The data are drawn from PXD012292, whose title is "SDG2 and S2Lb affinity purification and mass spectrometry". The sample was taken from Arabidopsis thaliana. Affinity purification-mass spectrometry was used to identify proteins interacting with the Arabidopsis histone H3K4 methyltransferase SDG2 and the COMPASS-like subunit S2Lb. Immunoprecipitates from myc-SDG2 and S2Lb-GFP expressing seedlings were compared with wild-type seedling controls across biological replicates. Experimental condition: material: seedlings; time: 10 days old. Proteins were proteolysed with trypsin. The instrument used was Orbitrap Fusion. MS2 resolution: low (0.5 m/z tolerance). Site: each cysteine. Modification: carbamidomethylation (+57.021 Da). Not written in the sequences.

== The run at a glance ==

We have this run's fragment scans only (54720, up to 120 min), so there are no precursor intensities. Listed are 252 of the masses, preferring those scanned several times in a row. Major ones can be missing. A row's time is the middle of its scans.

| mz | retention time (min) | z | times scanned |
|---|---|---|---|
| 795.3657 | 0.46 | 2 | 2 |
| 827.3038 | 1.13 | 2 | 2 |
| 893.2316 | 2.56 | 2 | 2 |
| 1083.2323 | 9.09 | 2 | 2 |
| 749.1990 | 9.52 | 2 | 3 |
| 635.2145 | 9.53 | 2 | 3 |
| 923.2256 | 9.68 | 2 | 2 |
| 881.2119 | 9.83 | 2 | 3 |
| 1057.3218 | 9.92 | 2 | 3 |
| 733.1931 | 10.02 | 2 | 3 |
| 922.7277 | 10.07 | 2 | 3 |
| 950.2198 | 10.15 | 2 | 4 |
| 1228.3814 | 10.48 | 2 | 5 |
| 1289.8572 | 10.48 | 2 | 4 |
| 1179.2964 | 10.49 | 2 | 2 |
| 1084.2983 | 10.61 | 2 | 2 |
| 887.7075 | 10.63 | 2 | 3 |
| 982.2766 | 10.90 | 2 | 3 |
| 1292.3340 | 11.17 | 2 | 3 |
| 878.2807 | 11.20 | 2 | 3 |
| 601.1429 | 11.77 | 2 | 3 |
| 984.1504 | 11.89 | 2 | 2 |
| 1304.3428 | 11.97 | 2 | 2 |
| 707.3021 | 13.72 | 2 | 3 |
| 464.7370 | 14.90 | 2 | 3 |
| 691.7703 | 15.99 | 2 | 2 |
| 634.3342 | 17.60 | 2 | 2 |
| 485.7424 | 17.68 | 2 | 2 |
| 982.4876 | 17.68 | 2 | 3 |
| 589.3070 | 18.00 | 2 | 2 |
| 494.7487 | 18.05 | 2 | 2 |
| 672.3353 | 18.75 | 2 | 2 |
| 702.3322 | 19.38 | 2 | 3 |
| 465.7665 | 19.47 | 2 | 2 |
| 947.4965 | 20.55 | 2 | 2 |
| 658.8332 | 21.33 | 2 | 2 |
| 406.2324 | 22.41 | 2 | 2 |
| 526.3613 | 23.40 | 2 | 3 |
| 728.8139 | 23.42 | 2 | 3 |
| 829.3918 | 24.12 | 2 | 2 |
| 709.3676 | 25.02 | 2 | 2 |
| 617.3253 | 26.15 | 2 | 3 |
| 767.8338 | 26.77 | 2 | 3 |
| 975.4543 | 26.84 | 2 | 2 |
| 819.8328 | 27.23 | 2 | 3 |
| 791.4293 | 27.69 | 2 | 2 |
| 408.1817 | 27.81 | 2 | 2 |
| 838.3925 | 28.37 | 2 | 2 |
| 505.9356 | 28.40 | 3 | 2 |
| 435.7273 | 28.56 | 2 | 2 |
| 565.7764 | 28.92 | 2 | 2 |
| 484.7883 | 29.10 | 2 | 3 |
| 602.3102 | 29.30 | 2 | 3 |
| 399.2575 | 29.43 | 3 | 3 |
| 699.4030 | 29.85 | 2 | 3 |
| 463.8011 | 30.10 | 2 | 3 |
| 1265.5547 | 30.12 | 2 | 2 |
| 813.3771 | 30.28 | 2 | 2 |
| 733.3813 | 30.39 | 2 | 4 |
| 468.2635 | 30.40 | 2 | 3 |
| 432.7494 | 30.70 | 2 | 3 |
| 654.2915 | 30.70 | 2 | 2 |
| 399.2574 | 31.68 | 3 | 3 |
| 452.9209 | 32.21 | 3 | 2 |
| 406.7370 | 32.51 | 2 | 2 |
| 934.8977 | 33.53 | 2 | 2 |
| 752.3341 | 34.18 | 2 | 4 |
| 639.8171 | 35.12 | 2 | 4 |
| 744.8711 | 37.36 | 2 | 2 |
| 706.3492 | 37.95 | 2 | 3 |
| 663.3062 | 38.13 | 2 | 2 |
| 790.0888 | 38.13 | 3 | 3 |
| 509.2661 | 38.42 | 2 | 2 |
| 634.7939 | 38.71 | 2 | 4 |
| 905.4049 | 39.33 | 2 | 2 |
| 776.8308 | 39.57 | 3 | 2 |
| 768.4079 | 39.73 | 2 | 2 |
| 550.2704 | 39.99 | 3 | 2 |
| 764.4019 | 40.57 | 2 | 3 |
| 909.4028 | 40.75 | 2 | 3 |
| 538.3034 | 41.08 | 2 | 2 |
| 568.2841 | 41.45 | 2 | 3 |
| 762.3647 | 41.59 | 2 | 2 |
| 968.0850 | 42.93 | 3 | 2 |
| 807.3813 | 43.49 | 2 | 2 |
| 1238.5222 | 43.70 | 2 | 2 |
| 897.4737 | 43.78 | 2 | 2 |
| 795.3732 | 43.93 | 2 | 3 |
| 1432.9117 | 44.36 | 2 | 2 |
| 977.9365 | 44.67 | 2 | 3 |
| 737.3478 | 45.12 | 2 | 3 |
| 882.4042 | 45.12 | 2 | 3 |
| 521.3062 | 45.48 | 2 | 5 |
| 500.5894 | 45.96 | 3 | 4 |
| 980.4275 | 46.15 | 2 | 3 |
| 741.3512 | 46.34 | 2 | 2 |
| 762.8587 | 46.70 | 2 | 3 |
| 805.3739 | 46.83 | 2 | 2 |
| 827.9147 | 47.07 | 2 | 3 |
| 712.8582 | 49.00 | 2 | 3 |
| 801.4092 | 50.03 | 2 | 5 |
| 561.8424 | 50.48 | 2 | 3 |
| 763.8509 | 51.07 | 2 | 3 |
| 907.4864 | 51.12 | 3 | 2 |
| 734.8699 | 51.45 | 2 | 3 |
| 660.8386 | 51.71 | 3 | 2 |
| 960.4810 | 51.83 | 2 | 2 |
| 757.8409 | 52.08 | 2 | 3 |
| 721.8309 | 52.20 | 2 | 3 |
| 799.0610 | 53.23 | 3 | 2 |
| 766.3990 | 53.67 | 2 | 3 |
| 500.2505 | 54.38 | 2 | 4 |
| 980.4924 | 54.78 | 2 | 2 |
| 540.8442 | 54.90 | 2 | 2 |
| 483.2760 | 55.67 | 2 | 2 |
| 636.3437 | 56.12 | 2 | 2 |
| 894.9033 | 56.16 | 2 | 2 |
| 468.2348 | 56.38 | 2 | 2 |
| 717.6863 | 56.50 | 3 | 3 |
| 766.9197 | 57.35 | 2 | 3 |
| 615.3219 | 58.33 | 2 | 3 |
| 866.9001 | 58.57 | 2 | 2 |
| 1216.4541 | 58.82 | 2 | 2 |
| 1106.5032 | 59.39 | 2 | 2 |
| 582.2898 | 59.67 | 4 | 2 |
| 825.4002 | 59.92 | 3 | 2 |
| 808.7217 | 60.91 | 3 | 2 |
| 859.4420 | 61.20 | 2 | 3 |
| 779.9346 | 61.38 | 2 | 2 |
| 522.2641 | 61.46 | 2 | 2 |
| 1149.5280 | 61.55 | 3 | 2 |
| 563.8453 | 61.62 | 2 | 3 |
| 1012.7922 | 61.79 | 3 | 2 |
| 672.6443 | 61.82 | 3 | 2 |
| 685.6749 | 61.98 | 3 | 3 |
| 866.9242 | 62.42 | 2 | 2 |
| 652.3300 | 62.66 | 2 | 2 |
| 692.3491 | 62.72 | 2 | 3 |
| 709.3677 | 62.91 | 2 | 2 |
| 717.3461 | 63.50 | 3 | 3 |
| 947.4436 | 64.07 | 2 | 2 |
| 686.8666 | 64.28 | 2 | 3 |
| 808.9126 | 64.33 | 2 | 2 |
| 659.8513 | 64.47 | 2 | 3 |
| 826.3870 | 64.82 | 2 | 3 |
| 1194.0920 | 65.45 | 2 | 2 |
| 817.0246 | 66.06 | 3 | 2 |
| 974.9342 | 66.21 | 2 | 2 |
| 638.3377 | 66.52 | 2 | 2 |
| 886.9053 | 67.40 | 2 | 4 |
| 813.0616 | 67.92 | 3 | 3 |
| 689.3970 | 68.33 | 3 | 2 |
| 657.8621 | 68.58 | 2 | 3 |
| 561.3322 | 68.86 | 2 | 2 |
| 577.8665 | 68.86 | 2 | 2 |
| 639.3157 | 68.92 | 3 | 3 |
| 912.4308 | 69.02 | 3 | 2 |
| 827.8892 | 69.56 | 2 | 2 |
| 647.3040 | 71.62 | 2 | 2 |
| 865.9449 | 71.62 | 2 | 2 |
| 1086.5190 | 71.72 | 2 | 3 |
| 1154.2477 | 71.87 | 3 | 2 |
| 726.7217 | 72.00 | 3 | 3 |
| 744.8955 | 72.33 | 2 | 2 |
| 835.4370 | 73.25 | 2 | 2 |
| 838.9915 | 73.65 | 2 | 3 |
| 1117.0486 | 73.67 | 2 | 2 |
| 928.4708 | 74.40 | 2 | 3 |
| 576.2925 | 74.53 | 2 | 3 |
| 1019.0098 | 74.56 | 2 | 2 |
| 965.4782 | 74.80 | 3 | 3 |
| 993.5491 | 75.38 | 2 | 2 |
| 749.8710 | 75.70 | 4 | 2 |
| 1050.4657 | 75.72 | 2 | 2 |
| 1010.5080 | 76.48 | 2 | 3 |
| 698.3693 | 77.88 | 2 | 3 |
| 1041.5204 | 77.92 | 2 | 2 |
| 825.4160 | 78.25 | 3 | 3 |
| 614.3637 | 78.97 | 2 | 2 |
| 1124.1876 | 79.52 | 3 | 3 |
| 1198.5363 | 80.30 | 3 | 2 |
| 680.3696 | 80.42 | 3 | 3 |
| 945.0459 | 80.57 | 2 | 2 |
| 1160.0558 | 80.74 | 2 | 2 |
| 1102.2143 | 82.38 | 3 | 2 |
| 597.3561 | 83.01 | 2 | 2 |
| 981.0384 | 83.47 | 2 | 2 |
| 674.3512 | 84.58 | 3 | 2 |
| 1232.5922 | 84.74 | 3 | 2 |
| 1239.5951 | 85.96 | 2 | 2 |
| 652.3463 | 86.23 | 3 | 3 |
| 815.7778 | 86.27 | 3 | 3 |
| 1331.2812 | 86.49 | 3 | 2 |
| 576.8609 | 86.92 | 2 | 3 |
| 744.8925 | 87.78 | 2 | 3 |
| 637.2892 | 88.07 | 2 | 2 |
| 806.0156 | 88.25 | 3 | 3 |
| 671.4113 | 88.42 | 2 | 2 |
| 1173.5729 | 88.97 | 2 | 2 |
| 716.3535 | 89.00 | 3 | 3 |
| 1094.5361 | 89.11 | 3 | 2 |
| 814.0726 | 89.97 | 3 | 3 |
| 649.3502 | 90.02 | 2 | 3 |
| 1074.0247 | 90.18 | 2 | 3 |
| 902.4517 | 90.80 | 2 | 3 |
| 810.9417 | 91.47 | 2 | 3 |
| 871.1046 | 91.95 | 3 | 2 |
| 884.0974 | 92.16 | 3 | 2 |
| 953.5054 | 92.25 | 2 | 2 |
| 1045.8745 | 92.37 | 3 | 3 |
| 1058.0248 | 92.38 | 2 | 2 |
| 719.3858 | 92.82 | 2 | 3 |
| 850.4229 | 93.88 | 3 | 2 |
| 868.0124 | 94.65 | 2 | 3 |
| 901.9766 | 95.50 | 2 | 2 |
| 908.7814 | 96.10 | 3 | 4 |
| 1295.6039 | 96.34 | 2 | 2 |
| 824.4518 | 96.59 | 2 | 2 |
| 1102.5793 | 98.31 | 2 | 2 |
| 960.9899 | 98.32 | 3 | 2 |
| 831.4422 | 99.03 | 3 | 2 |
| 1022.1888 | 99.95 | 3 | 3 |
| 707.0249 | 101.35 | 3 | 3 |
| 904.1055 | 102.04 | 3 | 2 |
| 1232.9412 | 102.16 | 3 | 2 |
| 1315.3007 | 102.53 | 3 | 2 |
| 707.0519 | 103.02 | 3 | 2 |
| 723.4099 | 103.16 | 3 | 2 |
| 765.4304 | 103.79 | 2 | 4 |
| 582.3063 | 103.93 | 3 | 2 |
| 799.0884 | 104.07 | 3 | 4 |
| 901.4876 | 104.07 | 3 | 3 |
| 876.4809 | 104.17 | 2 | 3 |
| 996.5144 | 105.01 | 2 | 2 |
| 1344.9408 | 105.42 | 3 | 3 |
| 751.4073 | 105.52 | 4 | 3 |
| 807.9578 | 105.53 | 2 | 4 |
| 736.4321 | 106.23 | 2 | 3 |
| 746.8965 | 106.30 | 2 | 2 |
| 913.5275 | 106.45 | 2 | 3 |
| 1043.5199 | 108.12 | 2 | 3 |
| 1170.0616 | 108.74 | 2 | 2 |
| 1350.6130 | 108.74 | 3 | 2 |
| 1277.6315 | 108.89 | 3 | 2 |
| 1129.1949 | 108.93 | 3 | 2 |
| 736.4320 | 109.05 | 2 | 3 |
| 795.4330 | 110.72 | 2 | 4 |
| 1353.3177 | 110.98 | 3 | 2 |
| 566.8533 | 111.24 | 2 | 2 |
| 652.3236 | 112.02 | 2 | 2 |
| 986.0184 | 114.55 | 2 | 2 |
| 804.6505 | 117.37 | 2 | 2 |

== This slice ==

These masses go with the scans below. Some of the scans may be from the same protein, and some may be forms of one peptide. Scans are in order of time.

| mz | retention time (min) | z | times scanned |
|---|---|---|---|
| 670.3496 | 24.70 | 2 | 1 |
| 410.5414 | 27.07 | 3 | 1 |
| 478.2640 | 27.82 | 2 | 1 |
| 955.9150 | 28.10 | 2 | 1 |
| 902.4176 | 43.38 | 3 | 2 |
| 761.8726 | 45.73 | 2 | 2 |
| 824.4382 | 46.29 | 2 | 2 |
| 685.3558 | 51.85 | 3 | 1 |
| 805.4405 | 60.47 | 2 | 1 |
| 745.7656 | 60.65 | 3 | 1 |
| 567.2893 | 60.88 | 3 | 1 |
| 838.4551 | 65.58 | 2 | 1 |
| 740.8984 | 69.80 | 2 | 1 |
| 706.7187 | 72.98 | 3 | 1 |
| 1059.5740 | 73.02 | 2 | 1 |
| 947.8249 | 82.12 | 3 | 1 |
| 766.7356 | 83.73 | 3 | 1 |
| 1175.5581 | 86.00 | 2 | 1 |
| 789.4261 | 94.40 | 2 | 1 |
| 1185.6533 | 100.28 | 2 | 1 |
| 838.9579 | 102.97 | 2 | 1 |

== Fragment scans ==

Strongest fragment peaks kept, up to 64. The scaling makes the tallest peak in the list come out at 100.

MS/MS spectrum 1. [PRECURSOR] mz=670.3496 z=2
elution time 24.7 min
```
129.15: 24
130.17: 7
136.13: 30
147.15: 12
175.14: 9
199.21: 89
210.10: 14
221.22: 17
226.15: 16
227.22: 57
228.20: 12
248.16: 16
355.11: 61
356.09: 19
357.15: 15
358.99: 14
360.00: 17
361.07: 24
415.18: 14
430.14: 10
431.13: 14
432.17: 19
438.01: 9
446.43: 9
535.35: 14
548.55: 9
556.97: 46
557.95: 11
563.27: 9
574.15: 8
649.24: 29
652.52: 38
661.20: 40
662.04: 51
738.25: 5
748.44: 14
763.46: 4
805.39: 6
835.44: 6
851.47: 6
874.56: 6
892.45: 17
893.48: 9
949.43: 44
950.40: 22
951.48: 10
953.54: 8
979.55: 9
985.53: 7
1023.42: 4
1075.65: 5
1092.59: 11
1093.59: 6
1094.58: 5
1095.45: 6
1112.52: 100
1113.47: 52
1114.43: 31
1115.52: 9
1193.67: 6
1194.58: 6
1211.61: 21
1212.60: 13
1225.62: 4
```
Interpreted peaks:
| m/z | ion |
|---|---|
| 147.15 | y1 |
| 248.16 | y2 |
| 361.07 | y3 |
| 738.25 | y6 |
| 985.53 | y8 |
| 1211.61 | y10 |
| 226.15 | b2 |
| 355.11 | b3 |
| 979.55 | b8 |
| 1092.59 | b9 |
| 129.15 | y1-H2O |
| 1194.58 | y10-NH3 |
| 1075.65 | b9-NH3 |
| 661.20 | parent-H2O++ |
| 136.13 | immonium Y |
| 356.09 | b3 isotope |
| 1093.59 | b9 isotope |
| 1212.60 | y10 isotope |
Suggested sequence: KPESCTYLLTK
Confidence: 0.99

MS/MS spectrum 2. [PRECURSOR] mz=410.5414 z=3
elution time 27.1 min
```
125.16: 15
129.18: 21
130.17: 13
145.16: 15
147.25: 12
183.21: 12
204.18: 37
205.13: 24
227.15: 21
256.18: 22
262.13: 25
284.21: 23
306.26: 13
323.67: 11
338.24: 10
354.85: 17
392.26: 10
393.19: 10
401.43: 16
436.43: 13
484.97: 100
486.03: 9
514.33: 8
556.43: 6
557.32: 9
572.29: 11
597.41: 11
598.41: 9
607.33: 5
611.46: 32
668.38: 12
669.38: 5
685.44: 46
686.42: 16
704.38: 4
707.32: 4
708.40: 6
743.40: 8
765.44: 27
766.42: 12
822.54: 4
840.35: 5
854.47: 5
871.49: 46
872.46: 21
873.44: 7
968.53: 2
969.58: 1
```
Interpreted peaks:
| m/z | ion |
|---|---|
| 147.25 | y1 |
| 204.18 | y2 |
| 572.29 | y5 |
| 685.44 | y6 |
| 871.49 | y7 |
| 436.43 | y7++ |
| 968.53 | y8 |
| 484.97 | y8++ |
| 323.67 | y8+++ |
| 262.13 | b2 |
| 129.18 | y1-H2O |
| 668.38 | y6-NH3 |
| 854.47 | y7-NH3 |
| 669.38 | y6-NH3 isotope |
| 686.42 | y6 isotope |
| 872.46 | y7 isotope |
| 969.58 | y8 isotope |
Suggested sequence: TCPWLRPDGK
Confidence: 0.90

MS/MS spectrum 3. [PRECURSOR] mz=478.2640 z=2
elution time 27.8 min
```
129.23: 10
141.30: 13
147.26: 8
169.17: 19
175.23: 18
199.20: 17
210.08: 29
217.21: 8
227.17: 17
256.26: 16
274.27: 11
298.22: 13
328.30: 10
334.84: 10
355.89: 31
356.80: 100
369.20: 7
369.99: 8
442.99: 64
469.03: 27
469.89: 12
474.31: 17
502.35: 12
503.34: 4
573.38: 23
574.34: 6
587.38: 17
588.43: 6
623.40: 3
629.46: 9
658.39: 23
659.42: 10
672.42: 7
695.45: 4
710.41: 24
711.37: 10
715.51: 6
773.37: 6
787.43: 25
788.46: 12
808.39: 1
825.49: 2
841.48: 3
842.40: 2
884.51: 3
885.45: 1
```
Interpreted peaks:
| m/z | ion |
|---|---|
| 175.23 | y1 |
| 274.27 | y2 |
| 474.31 | y4 |
| 587.38 | y5 |
| 658.39 | y6 |
| 787.43 | y7 |
| 884.51 | y8 |
| 442.99 | y8++ |
| 169.17 | b2 |
| 298.22 | b3 |
| 369.20 | b4 |
| 256.26 | y2-H2O |
| 141.30 | a2 |
| 588.43 | y5 isotope |
| 659.42 | y6 isotope |
| 788.46 | y7 isotope |
| 885.45 | y8 isotope |
Suggested sequence: APEALAEVR
Confidence: 0.99

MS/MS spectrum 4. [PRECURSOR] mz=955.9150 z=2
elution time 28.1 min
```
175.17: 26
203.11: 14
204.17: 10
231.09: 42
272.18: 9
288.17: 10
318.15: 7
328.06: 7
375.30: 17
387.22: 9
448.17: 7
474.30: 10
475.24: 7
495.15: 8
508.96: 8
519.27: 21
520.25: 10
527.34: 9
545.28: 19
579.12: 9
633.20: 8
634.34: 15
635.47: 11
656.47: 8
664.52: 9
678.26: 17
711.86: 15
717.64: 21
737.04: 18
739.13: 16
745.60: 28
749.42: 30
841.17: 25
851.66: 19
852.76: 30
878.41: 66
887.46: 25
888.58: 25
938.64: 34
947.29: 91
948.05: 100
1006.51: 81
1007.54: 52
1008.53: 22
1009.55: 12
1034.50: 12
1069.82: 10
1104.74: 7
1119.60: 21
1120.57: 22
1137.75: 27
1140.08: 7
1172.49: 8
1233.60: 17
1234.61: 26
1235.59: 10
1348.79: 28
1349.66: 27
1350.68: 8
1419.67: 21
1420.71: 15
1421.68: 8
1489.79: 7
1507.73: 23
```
Interpreted peaks:
| m/z | ion |
|---|---|
| 175.17 | y1 |
| 288.17 | y2 |
| 375.30 | y3 |
| 519.27 | y5 |
| 634.34 | y6 |
| 749.42 | y7 |
| 878.41 | y8 |
| 1006.51 | y9 |
| 1119.60 | y10 |
| 1233.60 | y11 |
| 1348.79 | y12 |
| 1419.67 | y13 |
| 841.17 | y16++ |
| 231.09 | b2 |
| 318.15 | b3 |
| 678.26 | b7 |
| 1489.79 | y14-NH3 |
| 387.22 | b4-H2O |
| 474.30 | b5-H2O |
| 545.28 | b6-H2O |
| 887.46 | b9-H2O |
| 203.11 | a2 |
| 947.29 | parent-H2O++ |
| 520.25 | y5 isotope |
| 1007.54 | y9 isotope |
| 1349.66 | y12 isotope |
| 1420.71 | y13 isotope |
Suggested sequence: TESSSADNIQEDDGSSLR
Confidence: 0.99

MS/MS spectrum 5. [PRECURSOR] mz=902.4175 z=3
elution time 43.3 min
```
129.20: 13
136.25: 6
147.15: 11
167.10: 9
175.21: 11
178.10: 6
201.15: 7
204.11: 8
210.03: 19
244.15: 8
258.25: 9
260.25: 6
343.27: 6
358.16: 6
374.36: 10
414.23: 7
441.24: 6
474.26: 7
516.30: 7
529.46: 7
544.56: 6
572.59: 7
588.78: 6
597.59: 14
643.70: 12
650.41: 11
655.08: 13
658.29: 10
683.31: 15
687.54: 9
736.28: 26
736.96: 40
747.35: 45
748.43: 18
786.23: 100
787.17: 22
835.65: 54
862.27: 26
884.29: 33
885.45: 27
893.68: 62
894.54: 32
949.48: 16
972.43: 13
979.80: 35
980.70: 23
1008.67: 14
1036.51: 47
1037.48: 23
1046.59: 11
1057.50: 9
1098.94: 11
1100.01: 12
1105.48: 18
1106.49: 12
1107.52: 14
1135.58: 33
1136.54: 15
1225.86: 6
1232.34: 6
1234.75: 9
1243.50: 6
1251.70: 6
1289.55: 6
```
Interpreted peaks:
| m/z | ion |
|---|---|
| 175.21 | y1 |
| 650.41 | y5 |
| 747.35 | y6 |
| 374.36 | y6++ |
| 949.48 | y8 |
| 1036.51 | y9 |
| 1135.58 | y10 |
| 1234.75 | y11 |
| 258.25 | b2 |
| 597.59 | b11++ |
| 655.08 | b12++ |
| 736.28 | b13++ |
| 786.23 | b14++ |
| 835.65 | b15++ |
| 979.80 | b18++ |
| 441.24 | b4-NH3 |
| 683.31 | b6-NH3 |
| 136.25 | immonium Y |
| 748.43 | y6 isotope |
| 1037.48 | y9 isotope |
| 1136.54 | y10 isotope |
Suggested sequence: KEEAIEHLGADDYVVSSDPAEM[Oxidation]QR
Confidence: 0.99

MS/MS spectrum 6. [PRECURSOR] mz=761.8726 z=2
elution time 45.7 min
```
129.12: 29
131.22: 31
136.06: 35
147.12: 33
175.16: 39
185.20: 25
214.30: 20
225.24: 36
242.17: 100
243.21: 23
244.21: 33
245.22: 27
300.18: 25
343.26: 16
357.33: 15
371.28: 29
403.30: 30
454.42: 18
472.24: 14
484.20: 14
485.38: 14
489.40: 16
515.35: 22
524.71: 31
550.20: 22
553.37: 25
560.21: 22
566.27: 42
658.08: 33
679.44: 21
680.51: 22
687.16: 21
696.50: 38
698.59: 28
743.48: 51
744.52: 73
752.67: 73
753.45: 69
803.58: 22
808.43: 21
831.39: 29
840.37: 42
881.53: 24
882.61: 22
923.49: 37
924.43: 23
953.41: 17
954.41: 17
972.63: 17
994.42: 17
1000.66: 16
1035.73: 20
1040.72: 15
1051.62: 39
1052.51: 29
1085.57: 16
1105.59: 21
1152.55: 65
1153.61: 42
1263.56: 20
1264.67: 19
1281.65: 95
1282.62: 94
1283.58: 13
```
Interpreted peaks:
| m/z | ion |
|---|---|
| 175.16 | y1 |
| 403.30 | y3 |
| 566.27 | y4 |
| 679.44 | y5 |
| 808.43 | y6 |
| 923.49 | y7 |
| 1051.62 | y8 |
| 1152.55 | y9 |
| 1281.65 | y10 |
| 242.17 | b2 |
| 371.28 | b3 |
| 472.24 | b4 |
| 225.24 | b2-NH3 |
| 214.30 | a2 |
| 343.26 | a3 |
| 752.67 | parent-H2O++ |
| 136.06 | immonium Y |
| 924.43 | y7 isotope |
| 1052.51 | y8 isotope |
| 1153.61 | y9 isotope |
| 1282.62 | y10 isotope |
Suggested sequence: LQETQDELYLDR
Confidence: 0.99

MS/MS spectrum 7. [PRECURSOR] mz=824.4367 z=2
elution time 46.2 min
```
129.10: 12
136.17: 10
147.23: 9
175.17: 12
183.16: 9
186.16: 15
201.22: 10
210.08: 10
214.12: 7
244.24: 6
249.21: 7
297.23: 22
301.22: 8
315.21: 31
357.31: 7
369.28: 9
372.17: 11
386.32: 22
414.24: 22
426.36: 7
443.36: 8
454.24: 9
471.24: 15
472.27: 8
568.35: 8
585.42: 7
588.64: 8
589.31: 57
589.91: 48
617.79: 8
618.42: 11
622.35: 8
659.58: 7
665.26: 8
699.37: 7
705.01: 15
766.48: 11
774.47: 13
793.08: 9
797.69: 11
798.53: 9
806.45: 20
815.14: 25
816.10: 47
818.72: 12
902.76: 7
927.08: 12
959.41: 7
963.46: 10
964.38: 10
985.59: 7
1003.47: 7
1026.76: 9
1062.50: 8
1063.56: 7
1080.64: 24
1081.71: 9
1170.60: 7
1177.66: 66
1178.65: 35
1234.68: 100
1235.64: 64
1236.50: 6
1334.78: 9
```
Interpreted peaks:
| m/z | ion |
|---|---|
| 175.17 | y1 |
| 1080.64 | y10 |
| 1177.66 | y11 |
| 589.31 | y11++ |
| 1234.68 | y12 |
| 617.79 | y12++ |
| 201.22 | b2 |
| 315.21 | b3 |
| 414.24 | b4 |
| 471.24 | b5 |
| 568.35 | b6 |
| 665.26 | b7 |
| 357.31 | y3-H2O |
| 1062.50 | y10-H2O |
| 183.16 | b2-H2O |
| 297.23 | b3-H2O |
| 454.24 | b5-NH3 |
| 386.32 | a4 |
| 443.36 | a5 |
| 136.17 | immonium Y |
| 1081.71 | y10 isotope |
| 1178.65 | y11 isotope |
| 1235.64 | y12 isotope |
Suggested sequence: VTNVGPPSSVYTATVR
Confidence: 0.99

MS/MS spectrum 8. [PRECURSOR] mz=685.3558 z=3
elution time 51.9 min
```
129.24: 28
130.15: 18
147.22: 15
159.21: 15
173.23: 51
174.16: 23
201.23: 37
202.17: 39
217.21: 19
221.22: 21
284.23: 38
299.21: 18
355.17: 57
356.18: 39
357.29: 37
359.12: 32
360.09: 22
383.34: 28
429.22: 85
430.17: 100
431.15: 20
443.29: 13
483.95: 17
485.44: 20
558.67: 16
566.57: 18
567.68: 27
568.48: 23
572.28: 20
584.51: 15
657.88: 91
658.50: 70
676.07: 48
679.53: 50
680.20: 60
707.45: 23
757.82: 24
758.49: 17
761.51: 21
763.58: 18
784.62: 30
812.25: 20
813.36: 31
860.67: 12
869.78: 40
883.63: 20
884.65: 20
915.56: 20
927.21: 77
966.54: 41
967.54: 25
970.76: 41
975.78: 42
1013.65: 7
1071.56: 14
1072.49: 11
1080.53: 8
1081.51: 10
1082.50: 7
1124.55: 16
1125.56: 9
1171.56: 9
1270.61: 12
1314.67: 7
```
Interpreted peaks:
| m/z | ion |
|---|---|
| 147.22 | y1 |
| 485.44 | y4 |
| 584.51 | y5 |
| 784.62 | y7 |
| 883.63 | y8 |
| 761.51 | y13++ |
| 812.25 | y14++ |
| 869.78 | y15++ |
| 927.21 | y16++ |
| 970.76 | y17++ |
| 202.17 | b2 |
| 1171.56 | b10 |
| 1270.61 | b11 |
| 129.24 | y1-H2O |
| 566.57 | y5-H2O |
| 860.67 | y15-H2O++ |
| 299.21 | b3-H2O |
| 679.53 | parent-H2O+++ |
| 159.21 | immonium W |
Suggested sequence: NSDDTWSHEVVISVKPLK
Confidence: 0.99

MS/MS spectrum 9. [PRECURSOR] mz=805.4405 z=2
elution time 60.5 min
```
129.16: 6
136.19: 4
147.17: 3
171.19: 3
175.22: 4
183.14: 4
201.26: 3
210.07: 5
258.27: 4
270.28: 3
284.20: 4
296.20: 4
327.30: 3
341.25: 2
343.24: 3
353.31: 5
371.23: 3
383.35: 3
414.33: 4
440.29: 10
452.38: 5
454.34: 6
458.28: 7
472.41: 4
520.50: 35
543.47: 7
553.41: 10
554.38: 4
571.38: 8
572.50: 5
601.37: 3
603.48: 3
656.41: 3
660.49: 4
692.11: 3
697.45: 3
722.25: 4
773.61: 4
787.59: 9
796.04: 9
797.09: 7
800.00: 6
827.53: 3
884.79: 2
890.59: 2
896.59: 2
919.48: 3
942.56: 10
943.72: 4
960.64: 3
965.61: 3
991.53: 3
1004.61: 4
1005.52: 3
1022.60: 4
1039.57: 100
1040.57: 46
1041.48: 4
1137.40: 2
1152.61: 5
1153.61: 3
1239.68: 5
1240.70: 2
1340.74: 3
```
Interpreted peaks:
| m/z | ion |
|---|---|
| 175.22 | y1 |
| 414.33 | y4 |
| 942.56 | y9 |
| 1039.57 | y10 |
| 520.50 | y10++ |
| 1152.61 | y11 |
| 1239.68 | y12 |
| 1340.74 | y13 |
| 171.19 | b2 |
| 270.28 | b3 |
| 371.23 | b4 |
| 458.28 | b5 |
| 571.38 | b6 |
| 827.53 | y8-H2O |
| 1022.60 | y10-NH3 |
| 353.31 | b4-H2O |
| 440.29 | b5-H2O |
| 553.41 | b6-H2O |
| 343.24 | a4 |
| 543.47 | a6 |
| 796.04 | parent-H2O++ |
| 943.72 | y9 isotope |
| 1040.57 | y10 isotope |
| 1153.61 | y11 isotope |
| 1240.70 | y12 isotope |
Suggested sequence: IGVTSLPPTGCLPAAR
Confidence: 0.99

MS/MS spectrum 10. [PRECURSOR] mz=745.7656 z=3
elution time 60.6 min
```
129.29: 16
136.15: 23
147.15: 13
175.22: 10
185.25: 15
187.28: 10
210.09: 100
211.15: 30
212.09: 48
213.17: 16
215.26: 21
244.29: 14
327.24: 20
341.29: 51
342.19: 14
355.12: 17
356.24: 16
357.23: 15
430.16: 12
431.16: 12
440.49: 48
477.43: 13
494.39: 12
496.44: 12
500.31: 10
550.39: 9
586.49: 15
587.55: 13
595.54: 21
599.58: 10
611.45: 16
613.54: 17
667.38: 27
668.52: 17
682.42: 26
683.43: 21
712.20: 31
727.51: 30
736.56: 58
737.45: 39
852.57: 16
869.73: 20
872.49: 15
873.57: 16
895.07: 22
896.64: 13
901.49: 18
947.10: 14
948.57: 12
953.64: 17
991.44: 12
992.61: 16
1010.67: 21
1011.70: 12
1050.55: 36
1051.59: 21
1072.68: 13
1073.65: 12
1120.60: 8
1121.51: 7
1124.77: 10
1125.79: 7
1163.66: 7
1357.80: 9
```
Interpreted peaks:
| m/z | ion |
|---|---|
| 147.15 | y1 |
| 244.29 | y2 |
| 341.29 | y3 |
| 440.49 | y4 |
| 611.45 | y6 |
| 682.42 | y7 |
| 896.64 | y9 |
| 496.44 | b4 |
| 595.54 | b5 |
| 852.57 | b8 |
| 953.64 | b9 |
| 477.43 | b9++ |
| 1124.77 | b11 |
| 712.20 | b14-H2O++ |
| 613.54 | y12++ or b12++ |
| 992.61 | y10-H2O or b10-H2O |
| 1010.67 | y10 or b10 |
| 1125.79 | b11 isotope |
Suggested sequence: RLIIVGSITGNTNTLAGNVPPK
Confidence: 0.99

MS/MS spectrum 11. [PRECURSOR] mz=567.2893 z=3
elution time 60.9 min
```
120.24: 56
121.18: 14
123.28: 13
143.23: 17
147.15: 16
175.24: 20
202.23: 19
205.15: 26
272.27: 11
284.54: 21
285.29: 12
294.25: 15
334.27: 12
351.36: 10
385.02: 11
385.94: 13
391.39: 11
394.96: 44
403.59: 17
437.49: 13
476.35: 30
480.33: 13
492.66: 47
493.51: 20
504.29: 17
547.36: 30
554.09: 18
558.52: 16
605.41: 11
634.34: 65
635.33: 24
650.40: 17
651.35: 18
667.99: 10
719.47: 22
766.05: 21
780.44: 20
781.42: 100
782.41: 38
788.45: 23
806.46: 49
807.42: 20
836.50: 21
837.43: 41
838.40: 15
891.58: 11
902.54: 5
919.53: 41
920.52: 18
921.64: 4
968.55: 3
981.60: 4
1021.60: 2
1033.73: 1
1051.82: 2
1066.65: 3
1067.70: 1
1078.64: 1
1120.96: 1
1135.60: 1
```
Interpreted peaks:
| m/z | ion |
|---|---|
| 175.24 | y1 |
| 547.36 | y4 |
| 634.34 | y5 |
| 781.42 | y6 |
| 391.39 | y6++ |
| 981.60 | y8 |
| 504.29 | b4 |
| 605.41 | b5 |
| 719.47 | b6 |
| 806.46 | b7 |
| 919.53 | b8 |
| 1066.65 | b9 |
| 272.27 | y2-H2O |
| 788.45 | b7-H2O |
| 394.96 | b7-H2O++ |
| 902.54 | b8-NH3 |
| 1135.60 | b10-H2O |
| 476.35 | y3 or a4 |
| 120.24 | immonium F |
| 635.33 | y5 isotope |
| 782.41 | y6 isotope |
| 807.42 | b7 isotope |
| 920.52 | b8 isotope |
| 1067.70 | b9 isotope |
Suggested sequence: RLYATNSLFSAWDR
Confidence: 0.99

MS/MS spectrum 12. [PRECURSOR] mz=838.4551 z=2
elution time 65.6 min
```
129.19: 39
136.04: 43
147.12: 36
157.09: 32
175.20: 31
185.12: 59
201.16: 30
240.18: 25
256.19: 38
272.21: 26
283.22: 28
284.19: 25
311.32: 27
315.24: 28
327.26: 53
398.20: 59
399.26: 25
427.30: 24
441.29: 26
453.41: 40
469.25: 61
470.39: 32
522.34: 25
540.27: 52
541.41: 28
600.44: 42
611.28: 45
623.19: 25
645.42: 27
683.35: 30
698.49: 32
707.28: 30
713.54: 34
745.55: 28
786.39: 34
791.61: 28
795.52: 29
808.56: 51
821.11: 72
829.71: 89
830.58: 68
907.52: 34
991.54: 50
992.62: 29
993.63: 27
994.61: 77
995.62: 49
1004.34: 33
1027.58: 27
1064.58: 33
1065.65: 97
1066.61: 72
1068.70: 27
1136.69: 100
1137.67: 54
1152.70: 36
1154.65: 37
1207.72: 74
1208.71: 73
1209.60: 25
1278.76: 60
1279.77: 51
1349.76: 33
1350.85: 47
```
Interpreted peaks:
| m/z | ion |
|---|---|
| 147.12 | y1 |
| 707.28 | y7 |
| 808.56 | y8 |
| 907.52 | y9 |
| 994.61 | y10 |
| 1065.65 | y11 |
| 1136.69 | y12 |
| 1207.72 | y13 |
| 1278.76 | y14 |
| 1349.76 | y15 |
| 185.12 | b2 |
| 256.19 | b3 |
| 327.26 | b4 |
| 398.20 | b5 |
| 469.25 | b6 |
| 540.27 | b7 |
| 611.28 | b8 |
| 129.19 | y1-H2O |
| 201.16 | y2-NH3 |
| 522.34 | b7-H2O |
| 157.09 | a2 |
| 441.29 | a6 |
| 829.71 | parent-H2O++ |
| 136.04 | immonium Y |
| 995.62 | y10 isotope |
| 1066.61 | y11 isotope |
| 1137.67 | y12 isotope |
| 1279.77 | y14 isotope |
Suggested sequence: SPAAAAAAASVTAAYAIAK
Confidence: 0.99

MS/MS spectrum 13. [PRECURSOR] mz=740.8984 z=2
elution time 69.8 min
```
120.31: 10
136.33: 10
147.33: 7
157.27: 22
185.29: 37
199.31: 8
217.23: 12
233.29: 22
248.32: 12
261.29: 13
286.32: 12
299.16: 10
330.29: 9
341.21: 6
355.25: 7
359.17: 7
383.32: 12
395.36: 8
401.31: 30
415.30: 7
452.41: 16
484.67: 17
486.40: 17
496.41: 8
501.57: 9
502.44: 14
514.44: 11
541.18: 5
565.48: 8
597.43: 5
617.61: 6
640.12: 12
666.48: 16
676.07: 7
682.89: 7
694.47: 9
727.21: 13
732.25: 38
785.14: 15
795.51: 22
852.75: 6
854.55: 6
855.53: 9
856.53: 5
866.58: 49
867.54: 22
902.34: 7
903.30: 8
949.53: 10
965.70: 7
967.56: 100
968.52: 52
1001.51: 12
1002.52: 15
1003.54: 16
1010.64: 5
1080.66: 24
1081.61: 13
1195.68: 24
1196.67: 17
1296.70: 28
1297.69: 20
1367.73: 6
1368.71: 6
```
Interpreted peaks:
| m/z | ion |
|---|---|
| 147.33 | y1 |
| 248.32 | y2 |
| 395.36 | y3 |
| 452.41 | y4 |
| 565.48 | y5 |
| 666.48 | y6 |
| 795.51 | y7 |
| 866.58 | y8 |
| 967.56 | y9 |
| 484.67 | y9++ |
| 1080.66 | y10 |
| 541.18 | y10++ |
| 1195.68 | y11 |
| 1296.70 | y12 |
| 1367.73 | y13 |
| 185.29 | b2 |
| 286.32 | b3 |
| 401.31 | b4 |
| 514.44 | b5 |
| 949.53 | y9-H2O |
| 640.12 | y12-H2O++ |
| 383.32 | b4-H2O |
| 496.41 | b5-H2O |
| 597.43 | b6-H2O |
| 157.27 | a2 |
| 486.40 | a5 |
| 732.25 | parent-H2O++ |
| 120.31 | immonium F |
| 867.54 | y8 isotope |
| 968.52 | y9 isotope |
| 1081.61 | y10 isotope |
| 1196.67 | y11 isotope |
| 1297.69 | y12 isotope |
| 1368.71 | y13 isotope |
Suggested sequence: LATDITAETLGFTK
Confidence: 0.99

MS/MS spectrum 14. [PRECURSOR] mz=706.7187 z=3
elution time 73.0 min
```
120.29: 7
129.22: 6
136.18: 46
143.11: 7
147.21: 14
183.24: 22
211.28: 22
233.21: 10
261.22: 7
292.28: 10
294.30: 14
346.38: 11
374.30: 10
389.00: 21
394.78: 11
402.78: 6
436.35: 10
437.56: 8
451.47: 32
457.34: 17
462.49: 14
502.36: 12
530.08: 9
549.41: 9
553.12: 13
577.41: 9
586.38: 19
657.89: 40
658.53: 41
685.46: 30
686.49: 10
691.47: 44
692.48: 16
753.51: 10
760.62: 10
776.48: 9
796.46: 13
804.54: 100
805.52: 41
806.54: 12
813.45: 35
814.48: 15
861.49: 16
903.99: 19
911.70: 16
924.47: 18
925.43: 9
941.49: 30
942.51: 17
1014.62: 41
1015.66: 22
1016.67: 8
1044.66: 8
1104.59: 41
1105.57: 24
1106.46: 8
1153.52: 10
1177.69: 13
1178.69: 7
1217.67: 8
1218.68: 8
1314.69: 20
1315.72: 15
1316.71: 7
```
Interpreted peaks:
| m/z | ion |
|---|---|
| 147.21 | y1 |
| 294.30 | y2 |
| 457.34 | y3 |
| 586.38 | y4 |
| 685.46 | y5 |
| 813.45 | y6 |
| 941.49 | y7 |
| 1104.59 | y8 |
| 553.12 | y8++ |
| 1217.67 | y9 |
| 1314.69 | y10 |
| 657.89 | y10++ |
| 143.11 | b2 |
| 691.47 | b7 |
| 346.38 | b7++ |
| 804.54 | b8 |
| 402.78 | b8++ |
| 451.47 | b9++ |
| 1014.62 | b10 |
| 1177.69 | b11 |
| 129.22 | y1-H2O |
| 796.46 | y6-NH3 |
| 924.47 | y7-NH3 |
| 903.99 | b16-H2O++ |
| 120.29 | immonium F |
| 136.18 | immonium Y |
| 686.49 | y5 isotope |
| 692.48 | b7 isotope |
| 805.52 | b8 isotope |
| 814.48 | y6 isotope |
| 925.43 | y7-NH3 isotope |
| 942.51 | y7 isotope |
| 1015.66 | b10 isotope |
| 1105.57 | y8 isotope |
| 1178.69 | b11 isotope |
| 1315.72 | y10 isotope |
Suggested sequence: AALLNHAIPLYQQVEYFK
Confidence: 0.99

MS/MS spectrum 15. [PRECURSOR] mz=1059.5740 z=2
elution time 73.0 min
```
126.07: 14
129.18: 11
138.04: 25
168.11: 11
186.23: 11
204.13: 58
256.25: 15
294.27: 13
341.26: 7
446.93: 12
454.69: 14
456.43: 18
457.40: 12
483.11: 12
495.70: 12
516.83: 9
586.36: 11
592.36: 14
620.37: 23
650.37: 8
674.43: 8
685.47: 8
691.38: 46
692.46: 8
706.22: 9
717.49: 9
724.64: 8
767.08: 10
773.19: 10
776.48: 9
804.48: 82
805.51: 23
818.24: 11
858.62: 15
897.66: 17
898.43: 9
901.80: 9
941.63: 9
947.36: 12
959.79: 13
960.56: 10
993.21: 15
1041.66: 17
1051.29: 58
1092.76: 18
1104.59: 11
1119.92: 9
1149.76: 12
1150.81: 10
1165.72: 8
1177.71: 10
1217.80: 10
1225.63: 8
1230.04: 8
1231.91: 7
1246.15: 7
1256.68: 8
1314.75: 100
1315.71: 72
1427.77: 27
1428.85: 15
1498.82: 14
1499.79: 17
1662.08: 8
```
The same neutral mass as scan 14, at another charge and at about the same time. The peaks in common include scan 14's b8, b11, y2, y4, y5, y7, y8 and y10.
Interpreted peaks:
| m/z | ion |
|---|---|
| 294.27 | y2 |
| 586.36 | y4 |
| 685.47 | y5 |
| 941.63 | y7 |
| 1104.59 | y8 |
| 1314.75 | y10 |
| 1427.77 | y11 |
| 1498.82 | y12 |
| 256.25 | b3 |
| 620.37 | b6 |
| 691.38 | b7 |
| 804.48 | b8 |
| 1177.71 | b11 |
| 717.49 | b13++ |
| 767.08 | b14++ |
| 129.18 | y1-H2O |
| 126.07 | b2-NH3 |
| 674.43 | b7-NH3 |
| 341.26 | a4 |
| 592.36 | a6 |
| 776.48 | a8 |
| 692.46 | b7 isotope |
| 805.51 | b8 isotope |
| 1315.71 | y10 isotope |
| 1428.85 | y11 isotope |
Suggested sequence: AALLNHAIPLYQQVEYFK
Confidence: 0.99

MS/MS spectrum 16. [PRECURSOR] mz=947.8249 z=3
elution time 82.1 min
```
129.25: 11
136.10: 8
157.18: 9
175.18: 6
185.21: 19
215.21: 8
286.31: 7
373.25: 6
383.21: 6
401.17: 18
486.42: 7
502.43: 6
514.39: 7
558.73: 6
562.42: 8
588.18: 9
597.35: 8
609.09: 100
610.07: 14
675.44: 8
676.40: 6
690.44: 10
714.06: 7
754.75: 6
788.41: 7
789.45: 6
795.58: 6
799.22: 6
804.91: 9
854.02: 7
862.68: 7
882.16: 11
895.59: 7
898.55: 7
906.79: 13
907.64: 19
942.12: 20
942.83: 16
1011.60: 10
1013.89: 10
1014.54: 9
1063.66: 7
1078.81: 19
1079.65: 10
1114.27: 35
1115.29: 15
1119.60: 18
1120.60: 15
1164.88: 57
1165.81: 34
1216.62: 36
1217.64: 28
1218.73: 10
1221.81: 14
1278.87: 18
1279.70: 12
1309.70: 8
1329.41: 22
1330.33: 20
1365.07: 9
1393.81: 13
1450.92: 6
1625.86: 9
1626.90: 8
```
Against scan 13, the neutral mass is about 1360.67 Da heavier. The peaks in common include that scan's b2, b3, b4 and b5. Moved by the same mass, divided by the ion's charge: scan 13's y9++ to 1164.88 (y22++ here).
Interpreted peaks:
| m/z | ion |
|---|---|
| 588.18 | y6 |
| 675.44 | y7 |
| 788.41 | y8 |
| 1119.60 | y11 |
| 1216.62 | y12 |
| 609.09 | y12++ |
| 690.44 | y13++ |
| 754.75 | y14++ |
| 906.79 | y17++ |
| 1013.89 | y19++ |
| 1078.81 | y20++ |
| 1114.27 | y21++ |
| 1164.88 | y22++ |
| 1278.87 | y24++ |
| 1329.41 | y25++ |
| 1365.07 | y26++ |
| 185.21 | b2 |
| 286.31 | b3 |
| 401.17 | b4 |
| 514.39 | b5 |
| 1625.86 | b15 |
| 129.25 | y1-H2O |
| 383.21 | b4-H2O |
| 597.35 | b6-H2O |
| 1011.60 | b10-H2O |
| 157.18 | a2 |
| 373.25 | a4 |
| 486.42 | a5 |
| 942.12 | parent-H2O+++ |
| 136.10 | immonium Y |
| 1120.60 | y11 isotope |
| 1217.64 | y12 isotope |
| 1626.90 | b15 isotope |
Suggested sequence: LATDITAETLGFTKYPPAYLSPEASGK
Confidence: 0.99

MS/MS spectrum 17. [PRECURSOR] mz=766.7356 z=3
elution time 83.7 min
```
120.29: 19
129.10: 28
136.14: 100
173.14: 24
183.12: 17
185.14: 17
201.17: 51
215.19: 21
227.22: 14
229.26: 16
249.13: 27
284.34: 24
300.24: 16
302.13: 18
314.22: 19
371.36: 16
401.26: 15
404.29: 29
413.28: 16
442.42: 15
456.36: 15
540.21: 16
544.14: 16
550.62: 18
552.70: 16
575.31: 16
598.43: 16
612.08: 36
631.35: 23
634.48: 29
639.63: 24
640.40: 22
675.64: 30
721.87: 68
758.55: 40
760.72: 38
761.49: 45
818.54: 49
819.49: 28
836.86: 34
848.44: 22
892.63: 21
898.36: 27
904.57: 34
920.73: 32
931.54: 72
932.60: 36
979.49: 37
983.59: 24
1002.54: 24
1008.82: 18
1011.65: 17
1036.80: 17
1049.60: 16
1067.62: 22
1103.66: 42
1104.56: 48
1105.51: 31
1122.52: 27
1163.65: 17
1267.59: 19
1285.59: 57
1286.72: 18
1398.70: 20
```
Interpreted peaks:
| m/z | ion |
|---|---|
| 404.29 | y4 |
| 818.54 | y8 |
| 931.54 | y9 |
| 1002.54 | y10 |
| 1103.66 | y11 |
| 552.70 | y11++ |
| 201.17 | b2 |
| 314.22 | b3 |
| 413.28 | b4 |
| 904.57 | b8 |
| 1067.62 | b9 |
| 598.43 | b10++ |
| 129.10 | y1-H2O |
| 300.24 | y3-NH3 |
| 183.12 | b2-H2O |
| 675.64 | b12-H2O++ |
| 173.14 | a2 |
| 1049.60 | y19++ or b9-H2O |
| 760.72 | parent-H2O+++ |
| 120.29 | immonium F |
| 136.14 | immonium Y |
| 819.49 | y8 isotope |
| 932.60 | y9 isotope |
Suggested sequence: AEIVKDTFYQTALDDAISLGK
Confidence: 0.99

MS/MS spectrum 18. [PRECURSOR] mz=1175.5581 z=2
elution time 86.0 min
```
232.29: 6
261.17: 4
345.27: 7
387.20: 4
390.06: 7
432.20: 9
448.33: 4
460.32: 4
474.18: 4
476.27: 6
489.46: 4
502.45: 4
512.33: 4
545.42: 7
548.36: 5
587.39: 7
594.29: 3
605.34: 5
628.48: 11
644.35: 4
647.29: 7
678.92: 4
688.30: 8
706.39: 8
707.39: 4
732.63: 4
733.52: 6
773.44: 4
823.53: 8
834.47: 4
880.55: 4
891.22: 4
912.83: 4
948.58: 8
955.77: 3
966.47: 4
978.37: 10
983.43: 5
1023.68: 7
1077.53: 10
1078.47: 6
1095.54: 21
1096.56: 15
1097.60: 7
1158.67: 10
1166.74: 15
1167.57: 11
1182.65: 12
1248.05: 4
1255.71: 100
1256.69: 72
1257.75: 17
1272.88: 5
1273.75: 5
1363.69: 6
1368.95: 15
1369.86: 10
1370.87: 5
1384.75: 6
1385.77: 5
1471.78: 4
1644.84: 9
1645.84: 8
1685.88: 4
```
Interpreted peaks:
| m/z | ion |
|---|---|
| 232.29 | y2 |
| 432.20 | y4 |
| 545.42 | y5 |
| 834.47 | y7 |
| 1158.67 | y10 |
| 1255.71 | y11 |
| 628.48 | y11++ |
| 1644.84 | y14 |
| 880.55 | y15++ |
| 476.27 | b5 |
| 706.39 | b7 |
| 966.47 | b9 |
| 1095.54 | b10 |
| 688.30 | b7-H2O |
| 1077.53 | b10-H2O |
| 448.33 | a5 |
| 1166.74 | parent-H2O++ |
| 707.39 | b7 isotope |
| 1078.47 | b10-H2O isotope |
| 1096.56 | b10 isotope |
| 1256.69 | y11 isotope |
| 1645.84 | y14 isotope |
Suggested sequence: GFTGIDDPYEPPLNCEISLGR
Confidence: 0.99

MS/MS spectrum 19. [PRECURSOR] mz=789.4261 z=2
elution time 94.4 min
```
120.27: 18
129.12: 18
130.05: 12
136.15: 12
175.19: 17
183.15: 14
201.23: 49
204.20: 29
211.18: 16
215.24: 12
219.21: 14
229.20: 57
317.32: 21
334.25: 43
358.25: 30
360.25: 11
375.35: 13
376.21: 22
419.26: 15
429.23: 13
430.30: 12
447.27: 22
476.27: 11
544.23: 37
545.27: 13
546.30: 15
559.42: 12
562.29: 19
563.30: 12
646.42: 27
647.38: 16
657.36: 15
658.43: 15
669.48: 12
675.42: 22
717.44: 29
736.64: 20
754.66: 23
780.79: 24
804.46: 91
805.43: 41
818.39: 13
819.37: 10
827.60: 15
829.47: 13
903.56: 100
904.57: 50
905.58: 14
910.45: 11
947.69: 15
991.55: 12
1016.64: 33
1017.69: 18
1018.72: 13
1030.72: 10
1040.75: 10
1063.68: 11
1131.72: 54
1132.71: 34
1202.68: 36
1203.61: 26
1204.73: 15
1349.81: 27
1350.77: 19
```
Interpreted peaks:
| m/z | ion |
|---|---|
| 204.20 | y2 |
| 317.32 | y3 |
| 430.30 | y4 |
| 559.42 | y5 |
| 646.42 | y6 |
| 717.44 | y7 |
| 804.46 | y8 |
| 903.56 | y9 |
| 1016.64 | y10 |
| 1131.72 | y11 |
| 1202.68 | y12 |
| 1349.81 | y13 |
| 229.20 | b2 |
| 376.21 | b3 |
| 447.27 | b4 |
| 562.29 | b5 |
| 675.42 | b6 |
| 129.12 | y1-H2O |
| 211.18 | b2-H2O |
| 358.25 | b3-H2O |
| 429.23 | b4-H2O |
| 544.23 | b5-H2O |
| 657.36 | b6-H2O |
| 201.23 | a2 |
| 419.26 | a4 |
| 991.55 | a10 |
| 120.27 | immonium F |
| 545.27 | b5-H2O isotope |
| 805.43 | y8 isotope |
| 904.57 | y9 isotope |
| 1017.69 | y10 isotope |
| 1132.71 | y11 isotope |
| 1203.61 | y12 isotope |
| 1350.77 | y13 isotope |
Suggested sequence: EVFADIVSASEILGK
Confidence: 0.99

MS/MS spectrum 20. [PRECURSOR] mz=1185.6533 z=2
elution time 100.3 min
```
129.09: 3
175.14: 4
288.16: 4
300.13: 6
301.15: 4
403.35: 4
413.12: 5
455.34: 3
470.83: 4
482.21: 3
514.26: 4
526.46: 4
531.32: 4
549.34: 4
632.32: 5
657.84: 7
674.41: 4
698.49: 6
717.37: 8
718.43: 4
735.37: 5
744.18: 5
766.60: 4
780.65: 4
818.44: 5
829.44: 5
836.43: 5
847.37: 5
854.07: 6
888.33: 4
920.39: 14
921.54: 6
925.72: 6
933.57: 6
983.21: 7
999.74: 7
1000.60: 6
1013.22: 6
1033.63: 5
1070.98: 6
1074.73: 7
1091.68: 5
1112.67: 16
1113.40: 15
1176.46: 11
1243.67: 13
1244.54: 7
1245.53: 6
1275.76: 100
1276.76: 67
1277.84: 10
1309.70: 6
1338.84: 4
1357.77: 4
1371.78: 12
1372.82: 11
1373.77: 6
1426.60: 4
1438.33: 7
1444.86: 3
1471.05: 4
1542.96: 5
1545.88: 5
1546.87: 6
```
Interpreted peaks:
| m/z | ion |
|---|---|
| 717.37 | y6 |
| 933.57 | y8 |
| 1371.78 | y12 |
| 1471.05 | y13 |
| 300.13 | b3 |
| 413.12 | b4 |
| 526.46 | b5 |
| 698.49 | b7 |
| 829.44 | b8 |
| 999.74 | b10 |
| 1112.67 | b21++ |
| 129.09 | y1-H2O |
| 1176.46 | parent-H2O++ |
| 718.43 | y6 isotope |
| 1372.82 | y12 isotope |
Suggested sequence: AIDILTAMAVPVELTDRDSLVK
Confidence: 0.90

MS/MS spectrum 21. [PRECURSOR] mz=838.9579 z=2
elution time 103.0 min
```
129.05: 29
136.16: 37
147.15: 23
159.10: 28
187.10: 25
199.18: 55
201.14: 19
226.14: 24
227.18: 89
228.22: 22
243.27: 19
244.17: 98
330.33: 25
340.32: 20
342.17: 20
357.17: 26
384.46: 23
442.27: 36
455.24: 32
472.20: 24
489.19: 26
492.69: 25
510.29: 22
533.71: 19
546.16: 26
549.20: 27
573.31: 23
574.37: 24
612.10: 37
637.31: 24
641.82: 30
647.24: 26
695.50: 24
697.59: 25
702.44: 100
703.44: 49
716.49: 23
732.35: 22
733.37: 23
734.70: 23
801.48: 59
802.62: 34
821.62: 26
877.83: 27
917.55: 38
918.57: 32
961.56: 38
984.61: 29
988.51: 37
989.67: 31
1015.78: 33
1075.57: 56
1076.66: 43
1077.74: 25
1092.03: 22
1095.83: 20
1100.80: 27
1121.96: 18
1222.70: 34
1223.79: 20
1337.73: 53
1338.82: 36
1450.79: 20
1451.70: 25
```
Interpreted peaks:
| m/z | ion |
|---|---|
| 147.15 | y1 |
| 244.17 | y2 |
| 357.17 | y3 |
| 702.44 | y6 |
| 801.48 | y7 |
| 961.56 | y8 |
| 1075.57 | y9 |
| 1222.70 | y10 |
| 612.10 | y10++ |
| 1337.73 | y11 |
| 1450.79 | y12 |
| 227.18 | b2 |
| 340.32 | b3 |
| 455.24 | b4 |
| 716.49 | b6 |
| 129.05 | y1-H2O |
| 226.14 | y2-H2O |
| 199.18 | a2 |
| 574.37 | a5 |
| 703.44 | y6 isotope |
| 802.62 | y7 isotope |
| 1076.66 | y9 isotope |
| 1223.79 | y10 isotope |
| 1338.82 | y11 isotope |
Suggested sequence: LLLDFNCVPTFLPK
Confidence: 0.99

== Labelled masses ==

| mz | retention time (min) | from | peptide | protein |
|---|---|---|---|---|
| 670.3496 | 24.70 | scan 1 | KPESCTYLLTK | SUR1 (or a close relative) |
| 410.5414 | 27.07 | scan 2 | TCPWLRPDGK | METK3 (or a close relative) |
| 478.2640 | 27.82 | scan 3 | APEALAEVR | FUC95A |
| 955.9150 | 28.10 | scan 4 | TESSSADNIQEDDGSSLR | At5g04420 (Q9LZ83) |
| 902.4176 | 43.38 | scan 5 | KEEAIEHLGADDYVVSSDPAEM[Oxidation]QR | CAD4 |
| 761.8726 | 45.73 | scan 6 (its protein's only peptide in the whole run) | LQETQDELYLDR | hypothetical protein (A0A7G2EZS6) (rests on one peptide) |
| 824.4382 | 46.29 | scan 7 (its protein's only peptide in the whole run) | VTNVGPPSSVYTATVR | SBT4.14 (rests on one peptide) |
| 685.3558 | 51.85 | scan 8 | NSDDTWSHEVVISVKPLK | SBP2 |
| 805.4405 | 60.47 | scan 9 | IGVTSLPPTGCLPAAR | APG |
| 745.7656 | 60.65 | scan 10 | RLIIVGSITGNTNTLAGNVPPK | PORB (or a close relative) |
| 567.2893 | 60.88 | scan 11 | RLYATNSLFSAWDR | SBP2 (or a close relative) |
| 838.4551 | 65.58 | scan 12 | SPAAAAAAASVTAAYAIAK | At5g04420 (Q9LZ83) |
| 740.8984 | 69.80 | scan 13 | LATDITAETLGFTK | APG |
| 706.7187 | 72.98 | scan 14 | AALLNHAIPLYQQVEYFK | APG |
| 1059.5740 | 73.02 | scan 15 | AALLNHAIPLYQQVEYFK | APG |
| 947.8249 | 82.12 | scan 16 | LATDITAETLGFTKYPPAYLSPEASGK | APG |
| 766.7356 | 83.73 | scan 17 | AEIVKDTFYQTALDDAISLGK | NADK2 |
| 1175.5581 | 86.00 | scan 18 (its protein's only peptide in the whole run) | GFTGIDDPYEPPLNCEISLGR | APK1 (rests on one peptide) |
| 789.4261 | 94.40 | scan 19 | EVFADIVSASEILGK | FUC95A |
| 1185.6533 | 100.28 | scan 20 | AIDILTAMAVPVELTDRDSLVK | CCT4 |
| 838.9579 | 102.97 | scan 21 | LLLDFNCVPTFLPK | TPS9 |

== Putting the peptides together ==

- Scans 3 and 19: 2 peptides of Alpha-L-fucosidase 2 (FUC95A, Q8L7W8). These scans cover residues 107-115 and 589-603 of its 843 residues.
- Scans 4 and 12: 2 peptides of At5g04420 (T32M21_20, Q9LZ83). These scans cover residues 79-96 and 354-372 of its 514 residues.
- Scans 8 and 11: 2 peptides of Selenium-binding protein 2 (SBP2, Q93WN0). These scans cover residues 295-312 and 413-426 of its 487 residues. 1 of the peptides could also come from a close relative.
- Scans 9, 13, 14, 15 and 16: 4 peptides of GDSL esterase/lipase APG (APG, Q9LU14). These scans cover residues 76-102, 121-138 and 213-228 of its 353 residues.